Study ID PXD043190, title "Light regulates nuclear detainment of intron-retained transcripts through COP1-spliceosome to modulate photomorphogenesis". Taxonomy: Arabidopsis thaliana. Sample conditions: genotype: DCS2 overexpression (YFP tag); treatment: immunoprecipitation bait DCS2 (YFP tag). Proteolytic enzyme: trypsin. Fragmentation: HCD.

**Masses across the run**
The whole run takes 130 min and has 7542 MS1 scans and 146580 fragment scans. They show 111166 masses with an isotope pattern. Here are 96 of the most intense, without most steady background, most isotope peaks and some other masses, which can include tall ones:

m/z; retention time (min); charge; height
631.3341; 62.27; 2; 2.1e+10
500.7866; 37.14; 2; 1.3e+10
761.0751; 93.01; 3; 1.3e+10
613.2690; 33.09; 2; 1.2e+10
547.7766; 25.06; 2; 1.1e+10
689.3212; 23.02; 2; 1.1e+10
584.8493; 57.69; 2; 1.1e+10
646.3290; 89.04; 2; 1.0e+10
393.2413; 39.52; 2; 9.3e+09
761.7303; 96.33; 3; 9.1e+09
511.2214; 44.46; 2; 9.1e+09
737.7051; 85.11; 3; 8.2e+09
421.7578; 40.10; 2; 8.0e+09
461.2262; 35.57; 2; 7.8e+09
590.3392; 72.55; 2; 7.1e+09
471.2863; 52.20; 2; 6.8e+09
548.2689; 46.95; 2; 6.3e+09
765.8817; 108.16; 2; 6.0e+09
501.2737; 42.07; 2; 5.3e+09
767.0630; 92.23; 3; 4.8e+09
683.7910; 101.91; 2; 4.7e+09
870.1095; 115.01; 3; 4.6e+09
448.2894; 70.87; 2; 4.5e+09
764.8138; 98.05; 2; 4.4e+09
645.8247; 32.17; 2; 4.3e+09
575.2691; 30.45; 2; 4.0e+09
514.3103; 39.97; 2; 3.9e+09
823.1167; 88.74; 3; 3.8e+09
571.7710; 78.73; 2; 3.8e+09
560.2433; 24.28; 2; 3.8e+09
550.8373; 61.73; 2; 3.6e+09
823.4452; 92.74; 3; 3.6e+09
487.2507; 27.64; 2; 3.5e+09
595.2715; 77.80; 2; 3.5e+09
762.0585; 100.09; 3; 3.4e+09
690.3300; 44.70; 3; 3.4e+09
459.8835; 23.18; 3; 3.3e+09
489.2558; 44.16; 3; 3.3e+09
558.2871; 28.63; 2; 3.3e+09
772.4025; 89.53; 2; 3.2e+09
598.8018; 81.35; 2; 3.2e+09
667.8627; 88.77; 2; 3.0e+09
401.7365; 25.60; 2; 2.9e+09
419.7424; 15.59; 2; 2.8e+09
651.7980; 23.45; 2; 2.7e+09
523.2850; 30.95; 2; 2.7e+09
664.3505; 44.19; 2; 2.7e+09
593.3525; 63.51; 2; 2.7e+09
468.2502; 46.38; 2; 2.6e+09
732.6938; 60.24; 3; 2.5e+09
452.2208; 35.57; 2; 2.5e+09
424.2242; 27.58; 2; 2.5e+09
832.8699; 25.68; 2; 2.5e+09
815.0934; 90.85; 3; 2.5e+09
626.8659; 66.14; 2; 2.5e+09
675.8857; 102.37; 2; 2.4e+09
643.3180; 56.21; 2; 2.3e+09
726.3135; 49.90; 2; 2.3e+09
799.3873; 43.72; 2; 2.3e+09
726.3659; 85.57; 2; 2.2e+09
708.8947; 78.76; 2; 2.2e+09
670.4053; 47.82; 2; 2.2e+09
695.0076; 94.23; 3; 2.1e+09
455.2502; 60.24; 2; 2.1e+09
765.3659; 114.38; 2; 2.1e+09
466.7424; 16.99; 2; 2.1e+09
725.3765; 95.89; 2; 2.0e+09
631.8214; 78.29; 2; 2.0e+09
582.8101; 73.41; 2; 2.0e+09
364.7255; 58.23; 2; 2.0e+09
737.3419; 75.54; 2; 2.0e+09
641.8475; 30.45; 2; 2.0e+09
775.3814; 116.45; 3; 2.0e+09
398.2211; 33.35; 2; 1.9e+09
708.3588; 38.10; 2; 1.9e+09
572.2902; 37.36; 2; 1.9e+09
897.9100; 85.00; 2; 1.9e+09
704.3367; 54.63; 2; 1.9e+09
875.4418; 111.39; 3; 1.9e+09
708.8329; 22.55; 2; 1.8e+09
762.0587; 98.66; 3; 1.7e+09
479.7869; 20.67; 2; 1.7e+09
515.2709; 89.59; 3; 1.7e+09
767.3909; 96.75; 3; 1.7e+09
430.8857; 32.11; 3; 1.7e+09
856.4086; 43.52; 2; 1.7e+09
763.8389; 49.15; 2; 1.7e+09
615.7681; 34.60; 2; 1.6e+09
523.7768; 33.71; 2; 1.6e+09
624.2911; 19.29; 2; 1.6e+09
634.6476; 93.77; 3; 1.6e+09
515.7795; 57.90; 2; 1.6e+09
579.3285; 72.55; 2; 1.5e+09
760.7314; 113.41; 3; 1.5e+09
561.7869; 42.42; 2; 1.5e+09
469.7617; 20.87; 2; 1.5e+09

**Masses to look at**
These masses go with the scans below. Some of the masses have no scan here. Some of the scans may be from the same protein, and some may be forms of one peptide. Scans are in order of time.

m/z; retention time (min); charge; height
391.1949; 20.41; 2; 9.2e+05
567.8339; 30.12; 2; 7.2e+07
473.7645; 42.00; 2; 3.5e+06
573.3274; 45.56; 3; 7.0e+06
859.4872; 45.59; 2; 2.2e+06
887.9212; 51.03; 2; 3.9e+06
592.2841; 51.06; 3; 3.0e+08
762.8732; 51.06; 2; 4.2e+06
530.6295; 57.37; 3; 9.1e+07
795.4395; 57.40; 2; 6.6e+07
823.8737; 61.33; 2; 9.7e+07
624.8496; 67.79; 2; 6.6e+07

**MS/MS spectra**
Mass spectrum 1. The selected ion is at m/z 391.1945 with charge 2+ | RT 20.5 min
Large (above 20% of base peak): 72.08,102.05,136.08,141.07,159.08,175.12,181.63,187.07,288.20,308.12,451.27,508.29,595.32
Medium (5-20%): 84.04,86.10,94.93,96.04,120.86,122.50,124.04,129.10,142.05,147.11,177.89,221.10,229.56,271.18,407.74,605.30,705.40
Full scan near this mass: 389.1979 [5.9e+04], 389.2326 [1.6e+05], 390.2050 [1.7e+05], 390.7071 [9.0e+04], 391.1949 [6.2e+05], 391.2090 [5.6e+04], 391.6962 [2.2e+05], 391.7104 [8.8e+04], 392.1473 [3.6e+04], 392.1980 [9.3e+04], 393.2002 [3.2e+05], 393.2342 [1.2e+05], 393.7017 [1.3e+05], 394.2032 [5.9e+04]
Peptide matches: {"GESGYLR": "99%"}
Assignments:
| m/z | ion |
|---|---|
| 84.04 | E-18 immonium |
| 86.10 | L/I immonium |
| 102.05 | E immonium |
| 136.08 | Y immonium |
| 159.08 | a2 |
| 175.12 | y1 |
| 187.07 | b2 |
| 271.18 | y2-17 |
| 288.20 | y2 |
| 308.12 | int. SGY |
| 451.27 | y3 |
| 508.29 | y4 |
| 595.32 | y5 |

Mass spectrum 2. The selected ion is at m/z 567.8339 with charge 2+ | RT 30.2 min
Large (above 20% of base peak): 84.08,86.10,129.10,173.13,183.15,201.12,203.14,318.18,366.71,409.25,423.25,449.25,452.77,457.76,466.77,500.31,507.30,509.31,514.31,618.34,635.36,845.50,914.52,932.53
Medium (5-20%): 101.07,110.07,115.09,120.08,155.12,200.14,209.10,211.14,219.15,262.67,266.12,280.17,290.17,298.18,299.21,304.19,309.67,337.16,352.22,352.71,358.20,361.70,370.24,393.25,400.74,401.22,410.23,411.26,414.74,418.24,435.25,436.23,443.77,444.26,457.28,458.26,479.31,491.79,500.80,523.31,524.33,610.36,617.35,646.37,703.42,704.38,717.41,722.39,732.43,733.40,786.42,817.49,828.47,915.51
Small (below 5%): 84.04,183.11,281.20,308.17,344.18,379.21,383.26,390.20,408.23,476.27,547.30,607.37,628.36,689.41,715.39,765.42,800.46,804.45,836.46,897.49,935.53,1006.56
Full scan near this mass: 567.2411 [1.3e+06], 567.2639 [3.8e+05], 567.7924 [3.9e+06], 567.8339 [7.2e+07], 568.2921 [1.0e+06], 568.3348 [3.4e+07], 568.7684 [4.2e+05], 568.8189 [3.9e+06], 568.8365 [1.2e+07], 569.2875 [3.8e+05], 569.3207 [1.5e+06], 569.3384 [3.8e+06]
Peptide matches: {"KAVAHQPISIA": "99%"}
Assignments:
| m/z | ion |
|---|---|
| 84.04 | Q-17 immonium |
| 84.08 | K-17 immonium |
| 86.10 | L/I immonium |
| 101.07 | Q immonium |
| 110.07 | H immonium |
| 173.13 | int. IS-28 |
| 183.11 | b2-17 |
| 183.15 | int. PI-28 |
| 200.14 | b2 |
| 201.12 | int. IS |
| 203.14 | y2 |
| 209.10 | int. AH |
| 211.14 | int. PI |
| 266.12 | int. HQ |
| 280.17 | int. PIS-18 |
| 281.20 | b3-18 |
| 290.17 | y3 |
| 298.18 | int. PIS |
| 299.21 | b3 |
| 308.17 | int. VAH |
| 309.67 | b6-17^2 |
| 318.18 | b6^2 |
| 337.16 | int. AHQ |
| 358.20 | b7-17^2 |
| 366.71 | b7^2 |
| 370.24 | b4 |
| 379.21 | int. AVAH |
| 411.26 | int. PISI |
| 414.74 | b8-17^2 |
| 423.25 | b8^2 |
| 436.23 | int. VAHQ |
| 457.76 | b9-18^2 |
| 458.26 | b9-17^2 |
| 466.77 | b9^2 |
| 500.31 | y5 |
| 514.31 | b10-18^2 |
| 523.31 | b10^2 |
| 607.37 | a6 |
| 610.36 | y6-18 |
| 617.35 | b6-18 |
| 618.34 | b6-17 |
| 628.36 | y6 |
| 635.36 | b6 |
| 715.39 | b7-17 |
| 765.42 | y7 |
| 828.47 | b8-17 |
| 836.46 | y8 |
| 845.50 | b8 |
| 914.52 | b9-18 |
| 915.51 | b9-17 |
| 932.53 | b9 |
| 935.53 | y9 |
| 1006.56 | y10 |

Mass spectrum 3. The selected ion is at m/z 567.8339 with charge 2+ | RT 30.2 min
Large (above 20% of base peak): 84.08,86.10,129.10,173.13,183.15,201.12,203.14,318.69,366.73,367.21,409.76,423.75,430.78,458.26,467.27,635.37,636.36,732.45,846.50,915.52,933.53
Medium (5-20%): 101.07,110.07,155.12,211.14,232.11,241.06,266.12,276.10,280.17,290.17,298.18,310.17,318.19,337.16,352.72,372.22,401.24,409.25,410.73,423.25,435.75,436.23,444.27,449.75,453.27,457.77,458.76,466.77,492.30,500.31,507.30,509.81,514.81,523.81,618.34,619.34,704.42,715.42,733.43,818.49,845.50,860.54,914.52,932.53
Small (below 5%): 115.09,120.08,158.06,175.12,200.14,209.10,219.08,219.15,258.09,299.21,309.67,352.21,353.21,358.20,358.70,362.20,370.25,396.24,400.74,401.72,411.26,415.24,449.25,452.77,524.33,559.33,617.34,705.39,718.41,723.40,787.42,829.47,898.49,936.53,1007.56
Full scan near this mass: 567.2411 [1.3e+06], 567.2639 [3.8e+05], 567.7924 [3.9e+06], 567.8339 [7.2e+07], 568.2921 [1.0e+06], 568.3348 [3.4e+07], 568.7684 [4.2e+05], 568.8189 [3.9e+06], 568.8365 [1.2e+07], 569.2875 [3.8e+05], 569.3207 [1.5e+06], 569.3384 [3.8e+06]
The same precursor as scan 2 and at about the same time. Recurring here: scan 2's b6^2, b8, b8^2, b9, b9^2, y2, y3 and y5.
Peptide matches: {"KAVAHQPISIA": "80%", "other": "20%"}
Assignments:
| m/z | ion |
|---|---|
| 84.08 | K-17 immonium |
| 86.10 | L/I immonium |
| 101.07 | Q immonium |
| 110.07 | H immonium |
| 200.14 | b2 |
| 203.14 | y2 |
| 280.17 | int. PIS-18 |
| 290.17 | y3 |
| 298.18 | int. PIS |
| 299.21 | b3 |
| 309.67 | b6-17^2 |
| 318.19 | b6^2 |
| 337.16 | int. AHQ |
| 358.20 | b7-17^2 |
| 370.25 | b4 |
| 411.26 | int. PISI |
| 423.25 | b8^2 |
| 436.23 | int. VAHQ |
| 457.77 | b9-18^2 |
| 466.77 | b9^2 |
| 500.31 | y5 |
| 507.30 | b5 |
| 559.33 | parent-17^2 |
| 845.50 | b8 |
| 914.52 | b9-18 |
| 932.53 | b9 |

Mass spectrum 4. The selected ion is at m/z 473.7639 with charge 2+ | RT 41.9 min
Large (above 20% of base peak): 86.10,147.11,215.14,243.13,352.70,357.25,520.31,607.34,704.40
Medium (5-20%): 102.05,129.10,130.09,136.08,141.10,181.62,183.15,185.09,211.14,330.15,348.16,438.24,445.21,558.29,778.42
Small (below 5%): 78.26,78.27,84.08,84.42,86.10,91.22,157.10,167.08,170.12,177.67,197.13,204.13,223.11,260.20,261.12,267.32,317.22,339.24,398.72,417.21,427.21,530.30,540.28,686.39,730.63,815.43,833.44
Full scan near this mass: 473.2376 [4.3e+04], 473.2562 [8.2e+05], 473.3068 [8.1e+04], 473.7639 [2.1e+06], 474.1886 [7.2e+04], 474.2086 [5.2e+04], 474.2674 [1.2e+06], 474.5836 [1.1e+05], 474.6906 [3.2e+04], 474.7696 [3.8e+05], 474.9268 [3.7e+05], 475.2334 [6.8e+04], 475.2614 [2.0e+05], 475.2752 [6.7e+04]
Peptide matches: {"IEPSYPIK": "99%"}
Assignments:
| m/z | ion |
|---|---|
| 84.08 | K-17 immonium |
| 86.10 | L/I immonium |
| 102.05 | E immonium |
| 129.10 | y1-18 |
| 130.09 | y1-17 |
| 136.08 | Y immonium |
| 147.11 | y1 |
| 157.10 | int. PS-28 |
| 183.15 | int. PI-28 |
| 185.09 | int. PS |
| 211.14 | int. PI |
| 215.14 | a2 |
| 243.13 | b2 |
| 260.20 | y2 |
| 261.12 | int. YP |
| 330.15 | int. PSY-18 |
| 339.24 | y3-18 |
| 348.16 | int. PSY |
| 352.70 | y6^2 |
| 357.25 | y3 |
| 445.21 | int. PSYP |
| 520.31 | y4 |
| 558.29 | int. PSYPI |
| 607.34 | y5 |
| 686.39 | y6-18 |
| 704.40 | y6 |
| 815.43 | y7-18 |
| 833.44 | y7 |

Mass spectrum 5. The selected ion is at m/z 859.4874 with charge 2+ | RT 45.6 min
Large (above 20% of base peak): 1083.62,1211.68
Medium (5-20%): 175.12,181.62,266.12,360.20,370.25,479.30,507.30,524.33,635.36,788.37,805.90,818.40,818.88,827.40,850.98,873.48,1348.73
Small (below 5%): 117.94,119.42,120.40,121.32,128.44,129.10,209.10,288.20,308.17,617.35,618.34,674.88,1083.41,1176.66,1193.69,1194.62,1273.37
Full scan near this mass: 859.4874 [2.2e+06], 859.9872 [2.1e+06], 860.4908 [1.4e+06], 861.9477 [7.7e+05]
Compared with scan 2, the neutral mass is about 583.31 Da heavier. The peaks in common include scan 2's b4 and b6. Moved by the same mass: that scan's y3 to 873.48 (y9 here), y5 to 1083.62 (y11 here), y6 to 1211.68 (y12 here), y7 to 1348.73 (y13 here).
Peptide matches: {"KAVAHQPISIAIEAGGR": "90%"}
Assignments:
| m/z | ion |
|---|---|
| 175.12 | y1 |
| 209.10 | int. AH |
| 266.12 | int. HQ |
| 308.17 | int. VAH |
| 360.20 | y4 |
| 370.25 | b4 |
| 507.30 | b5 |
| 617.35 | b6-18 |
| 618.34 | b6-17 |
| 635.36 | b6 |
| 674.88 | y13^2 |
| 850.98 | parent-17^2 |
| 873.48 | y9 |
| 1083.62 | y11 |
| 1211.68 | y12 |
| 1348.73 | y13 |

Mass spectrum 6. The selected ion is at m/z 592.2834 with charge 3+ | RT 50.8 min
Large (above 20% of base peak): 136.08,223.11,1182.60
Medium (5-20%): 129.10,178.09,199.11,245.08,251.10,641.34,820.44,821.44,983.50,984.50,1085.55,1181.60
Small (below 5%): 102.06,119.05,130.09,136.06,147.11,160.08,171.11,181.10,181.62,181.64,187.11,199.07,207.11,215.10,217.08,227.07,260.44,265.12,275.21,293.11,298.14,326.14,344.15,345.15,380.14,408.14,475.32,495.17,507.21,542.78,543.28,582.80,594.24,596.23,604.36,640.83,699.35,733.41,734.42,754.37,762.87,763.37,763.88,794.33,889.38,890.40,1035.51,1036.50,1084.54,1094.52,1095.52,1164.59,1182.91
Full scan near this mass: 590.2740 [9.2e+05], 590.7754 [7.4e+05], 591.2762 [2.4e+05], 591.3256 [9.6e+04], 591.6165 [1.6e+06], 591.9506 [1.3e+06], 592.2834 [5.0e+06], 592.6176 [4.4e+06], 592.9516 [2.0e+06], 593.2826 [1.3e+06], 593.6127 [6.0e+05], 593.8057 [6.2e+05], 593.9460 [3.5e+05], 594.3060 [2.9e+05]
Peptide matches: {"SYEDVPTYSEESLKK": "99%"}
Assignments:
| m/z | ion |
|---|---|
| 102.06 | E immonium |
| 129.10 | y1-18 |
| 130.09 | y1-17 |
| 136.08 | Y immonium |
| 147.11 | y1 |
| 171.11 | int. PT-28 |
| 181.10 | int. PT-18 |
| 187.11 | int. DV-28 |
| 199.07 | int. SE-18 |
| 199.11 | int. PT |
| 215.10 | int. DV |
| 217.08 | int. SE |
| 223.11 | a2 |
| 227.07 | int. ED-18 |
| 245.08 | int. ED |
| 251.10 | b2 |
| 265.12 | int. TY |
| 275.21 | y2 |
| 293.11 | int. YE |
| 380.14 | b3 |
| 408.14 | int. YED |
| 475.32 | y4 |
| 495.17 | b4 |
| 542.78 | y9^2 |
| 543.28 | y9^2 M+1 |
| 594.24 | b5 |
| 604.36 | y5 |
| 640.83 | y11^2 |
| 733.41 | y6 |
| 754.37 | y13-17^2 |
| 762.87 | y13^2 |
| 763.37 | y13^2 M+1 |
| 820.44 | y7 |
| 983.50 | y8 |
| 1084.54 | y9 |
| 1164.59 | y10-17 |
| 1181.60 | y10 |

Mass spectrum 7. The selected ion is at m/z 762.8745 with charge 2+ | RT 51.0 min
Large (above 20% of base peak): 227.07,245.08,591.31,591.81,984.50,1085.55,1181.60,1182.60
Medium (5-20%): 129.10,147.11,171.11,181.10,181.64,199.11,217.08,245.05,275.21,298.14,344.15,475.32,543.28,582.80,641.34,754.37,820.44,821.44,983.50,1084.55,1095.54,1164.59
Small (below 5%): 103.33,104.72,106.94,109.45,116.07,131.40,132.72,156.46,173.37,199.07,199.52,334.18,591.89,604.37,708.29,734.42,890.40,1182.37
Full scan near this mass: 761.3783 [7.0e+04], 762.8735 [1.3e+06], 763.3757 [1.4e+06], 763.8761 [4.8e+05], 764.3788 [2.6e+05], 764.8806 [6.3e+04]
Relative to scan 6, this peptide measures about 250.09 Da lighter. The two peak together, so the shorter may have broken off the longer in the ion source. Recurring here: scan 6's y1, y2, y4, y5, y7, y8, y9 and y10. Moved by the same mass: scan 6's b4 to 245.08 (b2 here), b5 to 344.15 (b3 here).
Peptide matches: {"EDVPTYSEESLKK": "99%"}
Assignments:
| m/z | ion |
|---|---|
| 129.10 | y1-18 |
| 147.11 | y1 |
| 217.08 | a2 |
| 227.07 | b2-18 |
| 245.08 | b2 |
| 275.21 | y2 |
| 344.15 | b3 |
| 475.32 | y4 |
| 591.31 | y10^2 |
| 604.37 | y5 |
| 820.44 | y7 |
| 983.50 | y8 |
| 1084.55 | y9 |
| 1164.59 | y10-17 |
| 1181.60 | y10 |

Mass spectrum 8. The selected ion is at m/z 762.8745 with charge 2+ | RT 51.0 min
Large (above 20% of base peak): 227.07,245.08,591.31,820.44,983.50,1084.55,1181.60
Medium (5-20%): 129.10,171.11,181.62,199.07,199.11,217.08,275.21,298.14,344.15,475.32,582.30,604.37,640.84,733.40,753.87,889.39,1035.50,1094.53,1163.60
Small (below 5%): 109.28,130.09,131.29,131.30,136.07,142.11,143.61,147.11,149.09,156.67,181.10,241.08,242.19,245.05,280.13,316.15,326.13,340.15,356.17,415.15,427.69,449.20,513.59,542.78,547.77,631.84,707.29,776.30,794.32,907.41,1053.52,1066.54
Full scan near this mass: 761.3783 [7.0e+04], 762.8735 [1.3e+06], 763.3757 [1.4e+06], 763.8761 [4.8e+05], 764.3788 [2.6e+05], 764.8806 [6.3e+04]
Same precursor as scan 7 and at about the same time. Shared peaks include that scan's y2, y4, y5, y7, y8, y9, y10 and y10^2.
Peptide matches: {"EDVPTYSEESLKK": "99%"}
Assignments:
| m/z | ion |
|---|---|
| 129.10 | y1-18 |
| 130.09 | y1-17 |
| 136.07 | Y immonium |
| 147.11 | y1 |
| 171.11 | int. PT-28 |
| 181.10 | int. PT-18 |
| 199.11 | int. PT |
| 217.08 | a2 |
| 227.07 | b2-18 |
| 242.19 | int. LK |
| 245.08 | b2 |
| 275.21 | y2 |
| 316.15 | a3 |
| 326.13 | b3-18 |
| 344.15 | b3 |
| 475.32 | y4 |
| 542.78 | y9^2 |
| 582.30 | y10-18^2 |
| 591.31 | y10^2 |
| 604.37 | y5 |
| 631.84 | y11-18^2 |
| 640.84 | y11^2 |
| 707.29 | int. PTYSEE |
| 733.40 | y6 |
| 753.87 | parent-18^2 |
| 820.44 | y7 |
| 983.50 | y8 |
| 1066.54 | y9-18 |
| 1084.55 | y9 |
| 1163.60 | y10-18 |
| 1181.60 | y10 |

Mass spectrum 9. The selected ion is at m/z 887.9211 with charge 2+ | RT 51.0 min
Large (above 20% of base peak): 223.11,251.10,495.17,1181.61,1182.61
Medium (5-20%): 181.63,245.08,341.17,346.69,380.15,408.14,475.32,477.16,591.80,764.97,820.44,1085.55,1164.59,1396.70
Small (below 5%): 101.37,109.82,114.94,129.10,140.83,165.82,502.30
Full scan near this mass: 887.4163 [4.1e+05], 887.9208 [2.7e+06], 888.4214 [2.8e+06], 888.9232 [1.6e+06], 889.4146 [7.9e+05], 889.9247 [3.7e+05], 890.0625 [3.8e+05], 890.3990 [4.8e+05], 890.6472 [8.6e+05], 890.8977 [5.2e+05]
The same neutral mass as scan 6, at another charge and at about the same time. The peaks in common include that scan's b2, b3, b4, y4, y7 and y10.
Peptide matches: {"SYEDVPTYSEESLKK": "90%"}
Assignments:
| m/z | ion |
|---|---|
| 129.10 | y1-18 |
| 223.11 | a2 |
| 245.08 | int. ED |
| 251.10 | b2 |
| 380.15 | b3 |
| 408.14 | int. YED |
| 475.32 | y4 |
| 477.16 | b4-18 |
| 495.17 | b4 |
| 820.44 | y7 |
| 1181.61 | y10 |

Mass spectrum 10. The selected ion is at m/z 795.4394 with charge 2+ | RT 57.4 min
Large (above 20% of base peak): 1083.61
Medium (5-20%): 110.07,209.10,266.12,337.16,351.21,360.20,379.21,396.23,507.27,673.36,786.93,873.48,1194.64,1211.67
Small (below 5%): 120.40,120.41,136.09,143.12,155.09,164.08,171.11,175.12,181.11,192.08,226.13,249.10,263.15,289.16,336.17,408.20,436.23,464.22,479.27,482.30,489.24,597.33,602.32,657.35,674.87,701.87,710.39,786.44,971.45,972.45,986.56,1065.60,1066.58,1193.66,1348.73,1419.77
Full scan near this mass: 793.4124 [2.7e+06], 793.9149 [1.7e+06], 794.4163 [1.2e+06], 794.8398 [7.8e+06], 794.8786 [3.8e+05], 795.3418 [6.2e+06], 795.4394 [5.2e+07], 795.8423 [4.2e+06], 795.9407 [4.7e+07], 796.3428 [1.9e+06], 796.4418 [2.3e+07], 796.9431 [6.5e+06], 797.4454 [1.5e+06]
Against scan 5, this peptide measures about 128.10 Da lighter. The peaks in common include that scan's y1, y4, y9, y11, y12, y13 and y13^2. Moved by the same mass: that scan's b5 to 379.21 (b4 here), b6 to 507.27 (b5 here).
Peptide matches: {"AVAHQPISIAIEAGGR": "99%"}
Assignments:
| m/z | ion |
|---|---|
| 110.07 | H immonium |
| 143.12 | a2 |
| 171.11 | b2 |
| 175.12 | y1 |
| 181.11 | int. AH-28 |
| 209.10 | int. AH |
| 266.12 | int. HQ |
| 289.16 | y3 |
| 337.16 | int. AHQ |
| 351.21 | a4 |
| 360.20 | y4 |
| 379.21 | b4 |
| 436.23 | int. VAHQ |
| 479.27 | a5 |
| 482.30 | int. PISIA |
| 489.24 | y5 |
| 507.27 | b5 |
| 597.33 | y12-18^2 |
| 602.32 | y6 |
| 673.36 | y7 |
| 674.87 | y13^2 |
| 701.87 | y14-17^2 |
| 710.39 | y14^2 |
| 786.44 | y8 |
| 786.93 | parent-17^2 |
| 873.48 | y9 |
| 986.56 | y10 |
| 1065.60 | y11-18 |
| 1066.58 | y11-17 |
| 1083.61 | y11 |
| 1193.66 | y12-18 |
| 1194.64 | y12-17 |
| 1211.67 | y12 |
| 1348.73 | y13 |
| 1419.77 | y14 |

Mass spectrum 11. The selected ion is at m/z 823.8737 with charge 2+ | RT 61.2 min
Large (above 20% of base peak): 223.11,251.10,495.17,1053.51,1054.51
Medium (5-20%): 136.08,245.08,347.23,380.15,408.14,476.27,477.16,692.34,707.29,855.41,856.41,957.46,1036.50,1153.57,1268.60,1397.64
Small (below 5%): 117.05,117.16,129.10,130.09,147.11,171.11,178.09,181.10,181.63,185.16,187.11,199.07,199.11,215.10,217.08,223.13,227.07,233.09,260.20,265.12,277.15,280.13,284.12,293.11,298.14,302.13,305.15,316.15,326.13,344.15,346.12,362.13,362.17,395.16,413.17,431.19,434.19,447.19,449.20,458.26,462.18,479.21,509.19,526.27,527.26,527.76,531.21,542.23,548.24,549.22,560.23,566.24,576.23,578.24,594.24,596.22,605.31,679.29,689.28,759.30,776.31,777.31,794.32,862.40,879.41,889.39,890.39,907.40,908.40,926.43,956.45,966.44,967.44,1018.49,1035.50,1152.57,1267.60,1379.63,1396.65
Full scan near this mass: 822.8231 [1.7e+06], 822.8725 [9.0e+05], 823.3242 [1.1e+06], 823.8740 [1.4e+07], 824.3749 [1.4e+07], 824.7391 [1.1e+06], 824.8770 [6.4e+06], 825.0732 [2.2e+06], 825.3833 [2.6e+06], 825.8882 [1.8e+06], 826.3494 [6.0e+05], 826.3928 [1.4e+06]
Compared with scan 9, this peptide measures about 128.09 Da lighter. Recurring here: that scan's b2, b3 and b4. Shifted by that mass: scan 9's y4 to 347.23 (y3 here), y7 to 692.34 (y6 here), y10 to 1053.51 (y9 here).
Peptide matches: {"SYEDVPTYSEESLK": "99%"}
Assignments:
| m/z | ion |
|---|---|
| 129.10 | y1-18 |
| 130.09 | y1-17 |
| 136.08 | Y immonium |
| 147.11 | y1 |
| 171.11 | int. PT-28 |
| 181.10 | int. PT-18 |
| 187.11 | int. DV-28 |
| 199.07 | int. SE-18 |
| 199.11 | int. PT |
| 215.10 | int. DV |
| 217.08 | int. SE |
| 223.11 | a2 |
| 227.07 | int. ED-18 |
| 233.09 | b2-18 |
| 245.08 | int. ED |
| 251.10 | b2 |
| 260.20 | y2 |
| 265.12 | int. TY |
| 293.11 | int. YE |
| 346.12 | int. SEE |
| 347.23 | y3 |
| 362.13 | b3-18 |
| 362.17 | int. PTY |
| 380.15 | b3 |
| 408.14 | int. YED |
| 449.20 | int. PTYS |
| 458.26 | y4-18 |
| 476.27 | y4 |
| 477.16 | b4-18 |
| 495.17 | b4 |
| 509.19 | int. YSEE |
| 527.26 | y9^2 |
| 566.24 | a5 |
| 576.23 | b5-18 |
| 578.24 | int. PTYSE |
| 594.24 | b5 |
| 605.31 | y5 |
| 692.34 | y6 |
| 707.29 | int. PTYSEE |
| 855.41 | y7 |
| 956.45 | y8 |
| 957.46 | y8 M+1 |
| 1035.50 | y9-18 |
| 1053.51 | y9 |
| 1152.57 | y10 |
| 1267.60 | y11 |
| 1379.63 | y12-17 |
| 1396.65 | y12 |

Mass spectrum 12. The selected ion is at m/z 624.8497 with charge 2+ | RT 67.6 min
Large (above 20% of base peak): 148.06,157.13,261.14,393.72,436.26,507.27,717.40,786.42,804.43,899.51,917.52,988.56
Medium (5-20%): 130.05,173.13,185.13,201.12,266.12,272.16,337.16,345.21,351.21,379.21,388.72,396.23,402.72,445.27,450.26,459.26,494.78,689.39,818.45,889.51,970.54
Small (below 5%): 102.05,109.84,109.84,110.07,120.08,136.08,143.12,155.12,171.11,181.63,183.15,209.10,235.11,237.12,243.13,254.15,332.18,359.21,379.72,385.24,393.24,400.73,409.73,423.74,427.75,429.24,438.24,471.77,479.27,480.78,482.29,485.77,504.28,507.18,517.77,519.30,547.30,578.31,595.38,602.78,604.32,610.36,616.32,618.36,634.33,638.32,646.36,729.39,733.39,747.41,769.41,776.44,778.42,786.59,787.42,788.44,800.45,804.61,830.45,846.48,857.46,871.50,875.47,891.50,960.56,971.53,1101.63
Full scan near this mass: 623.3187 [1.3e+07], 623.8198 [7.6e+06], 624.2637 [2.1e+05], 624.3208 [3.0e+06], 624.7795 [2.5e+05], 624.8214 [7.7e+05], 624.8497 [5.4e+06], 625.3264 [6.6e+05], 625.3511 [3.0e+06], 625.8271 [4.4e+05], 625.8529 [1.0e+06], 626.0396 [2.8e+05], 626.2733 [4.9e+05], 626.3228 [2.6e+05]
Against scan 10, the neutral mass is about 341.18 Da lighter. Recurring here: scan 10's b2, b4 and b5. Moved by the same mass, divided by the ion's charge: that scan's y5 to 148.06 (y1 here), y6 to 261.14 (y2 here), y7 to 332.18 (y3 here), y8 to 445.27 (y4 here), y13^2 to 504.28 (y9^2 here).
Peptide matches: {"AVAHQPISIAIE": "99%"}
Assignments:
| m/z | ion |
|---|---|
| 102.05 | E immonium |
| 110.07 | H immonium |
| 130.05 | y1-18 |
| 143.12 | a2 |
| 148.06 | y1 |
| 157.13 | int. IA-28 |
| 171.11 | b2 |
| 173.13 | int. IS-28 |
| 185.13 | int. IA |
| 201.12 | int. IS |
| 209.10 | int. AH |
| 243.13 | y2-18 |
| 254.15 | int. SIA-18 |
| 261.14 | y2 |
| 266.12 | int. HQ |
| 272.16 | int. SIA |
| 332.18 | y3 |
| 337.16 | int. AHQ |
| 351.21 | a4 |
| 359.21 | b7^2 |
| 379.21 | b4 |
| 385.24 | int. ISIA |
| 393.72 | b8-18^2 |
| 402.72 | b8^2 |
| 445.27 | y4 |
| 450.26 | b9-18^2 |
| 459.26 | b9^2 |
| 479.27 | a5 |
| 482.29 | int. PISIA |
| 494.78 | b10^2 |
| 504.28 | y9^2 |
| 507.27 | b5 |
| 595.38 | int. PISIAI |
| 604.32 | b6 |
| 717.40 | b7 |
| 776.44 | a8 |
| 786.42 | b8-18 |
| 804.43 | b8 |
| 899.51 | b9-18 |
| 917.52 | b9 |
| 960.56 | a10 |
| 970.54 | b10-18 |
| 971.53 | b10-17 |
| 988.56 | b10 |
| 1101.63 | b11 |

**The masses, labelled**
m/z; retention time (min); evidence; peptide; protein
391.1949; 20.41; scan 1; GESGYLR; RD21A
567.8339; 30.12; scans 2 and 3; KAVAHQPISIA; RD21A
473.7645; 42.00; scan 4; IEPSYPIK; RD21A
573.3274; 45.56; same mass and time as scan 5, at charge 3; KAVAHQPISIAIEAGGR; RD21A
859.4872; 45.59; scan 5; KAVAHQPISIAIEAGGR; RD21A
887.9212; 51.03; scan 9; SYEDVPTYSEESLKK; RD21A
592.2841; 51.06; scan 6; SYEDVPTYSEESLKK; RD21A
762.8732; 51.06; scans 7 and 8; EDVPTYSEESLKK; RD21A
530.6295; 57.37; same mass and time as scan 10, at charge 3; AVAHQPISIAIEAGGR; RD21A
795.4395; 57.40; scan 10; AVAHQPISIAIEAGGR; RD21A
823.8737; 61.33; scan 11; SYEDVPTYSEESLK; RD21A
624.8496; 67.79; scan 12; AVAHQPISIAIE; RD21A

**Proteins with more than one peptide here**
- Scans 1, 2, 4, 5, 6, 7, 8, 9, 10, 11 and 12: 9 peptides of Cysteine proteinase RD21A (RD21A, P43297). These scans cover residues 247-277, 324-330 and 346-353 of its 462 residues. Scan 3 may belong here too.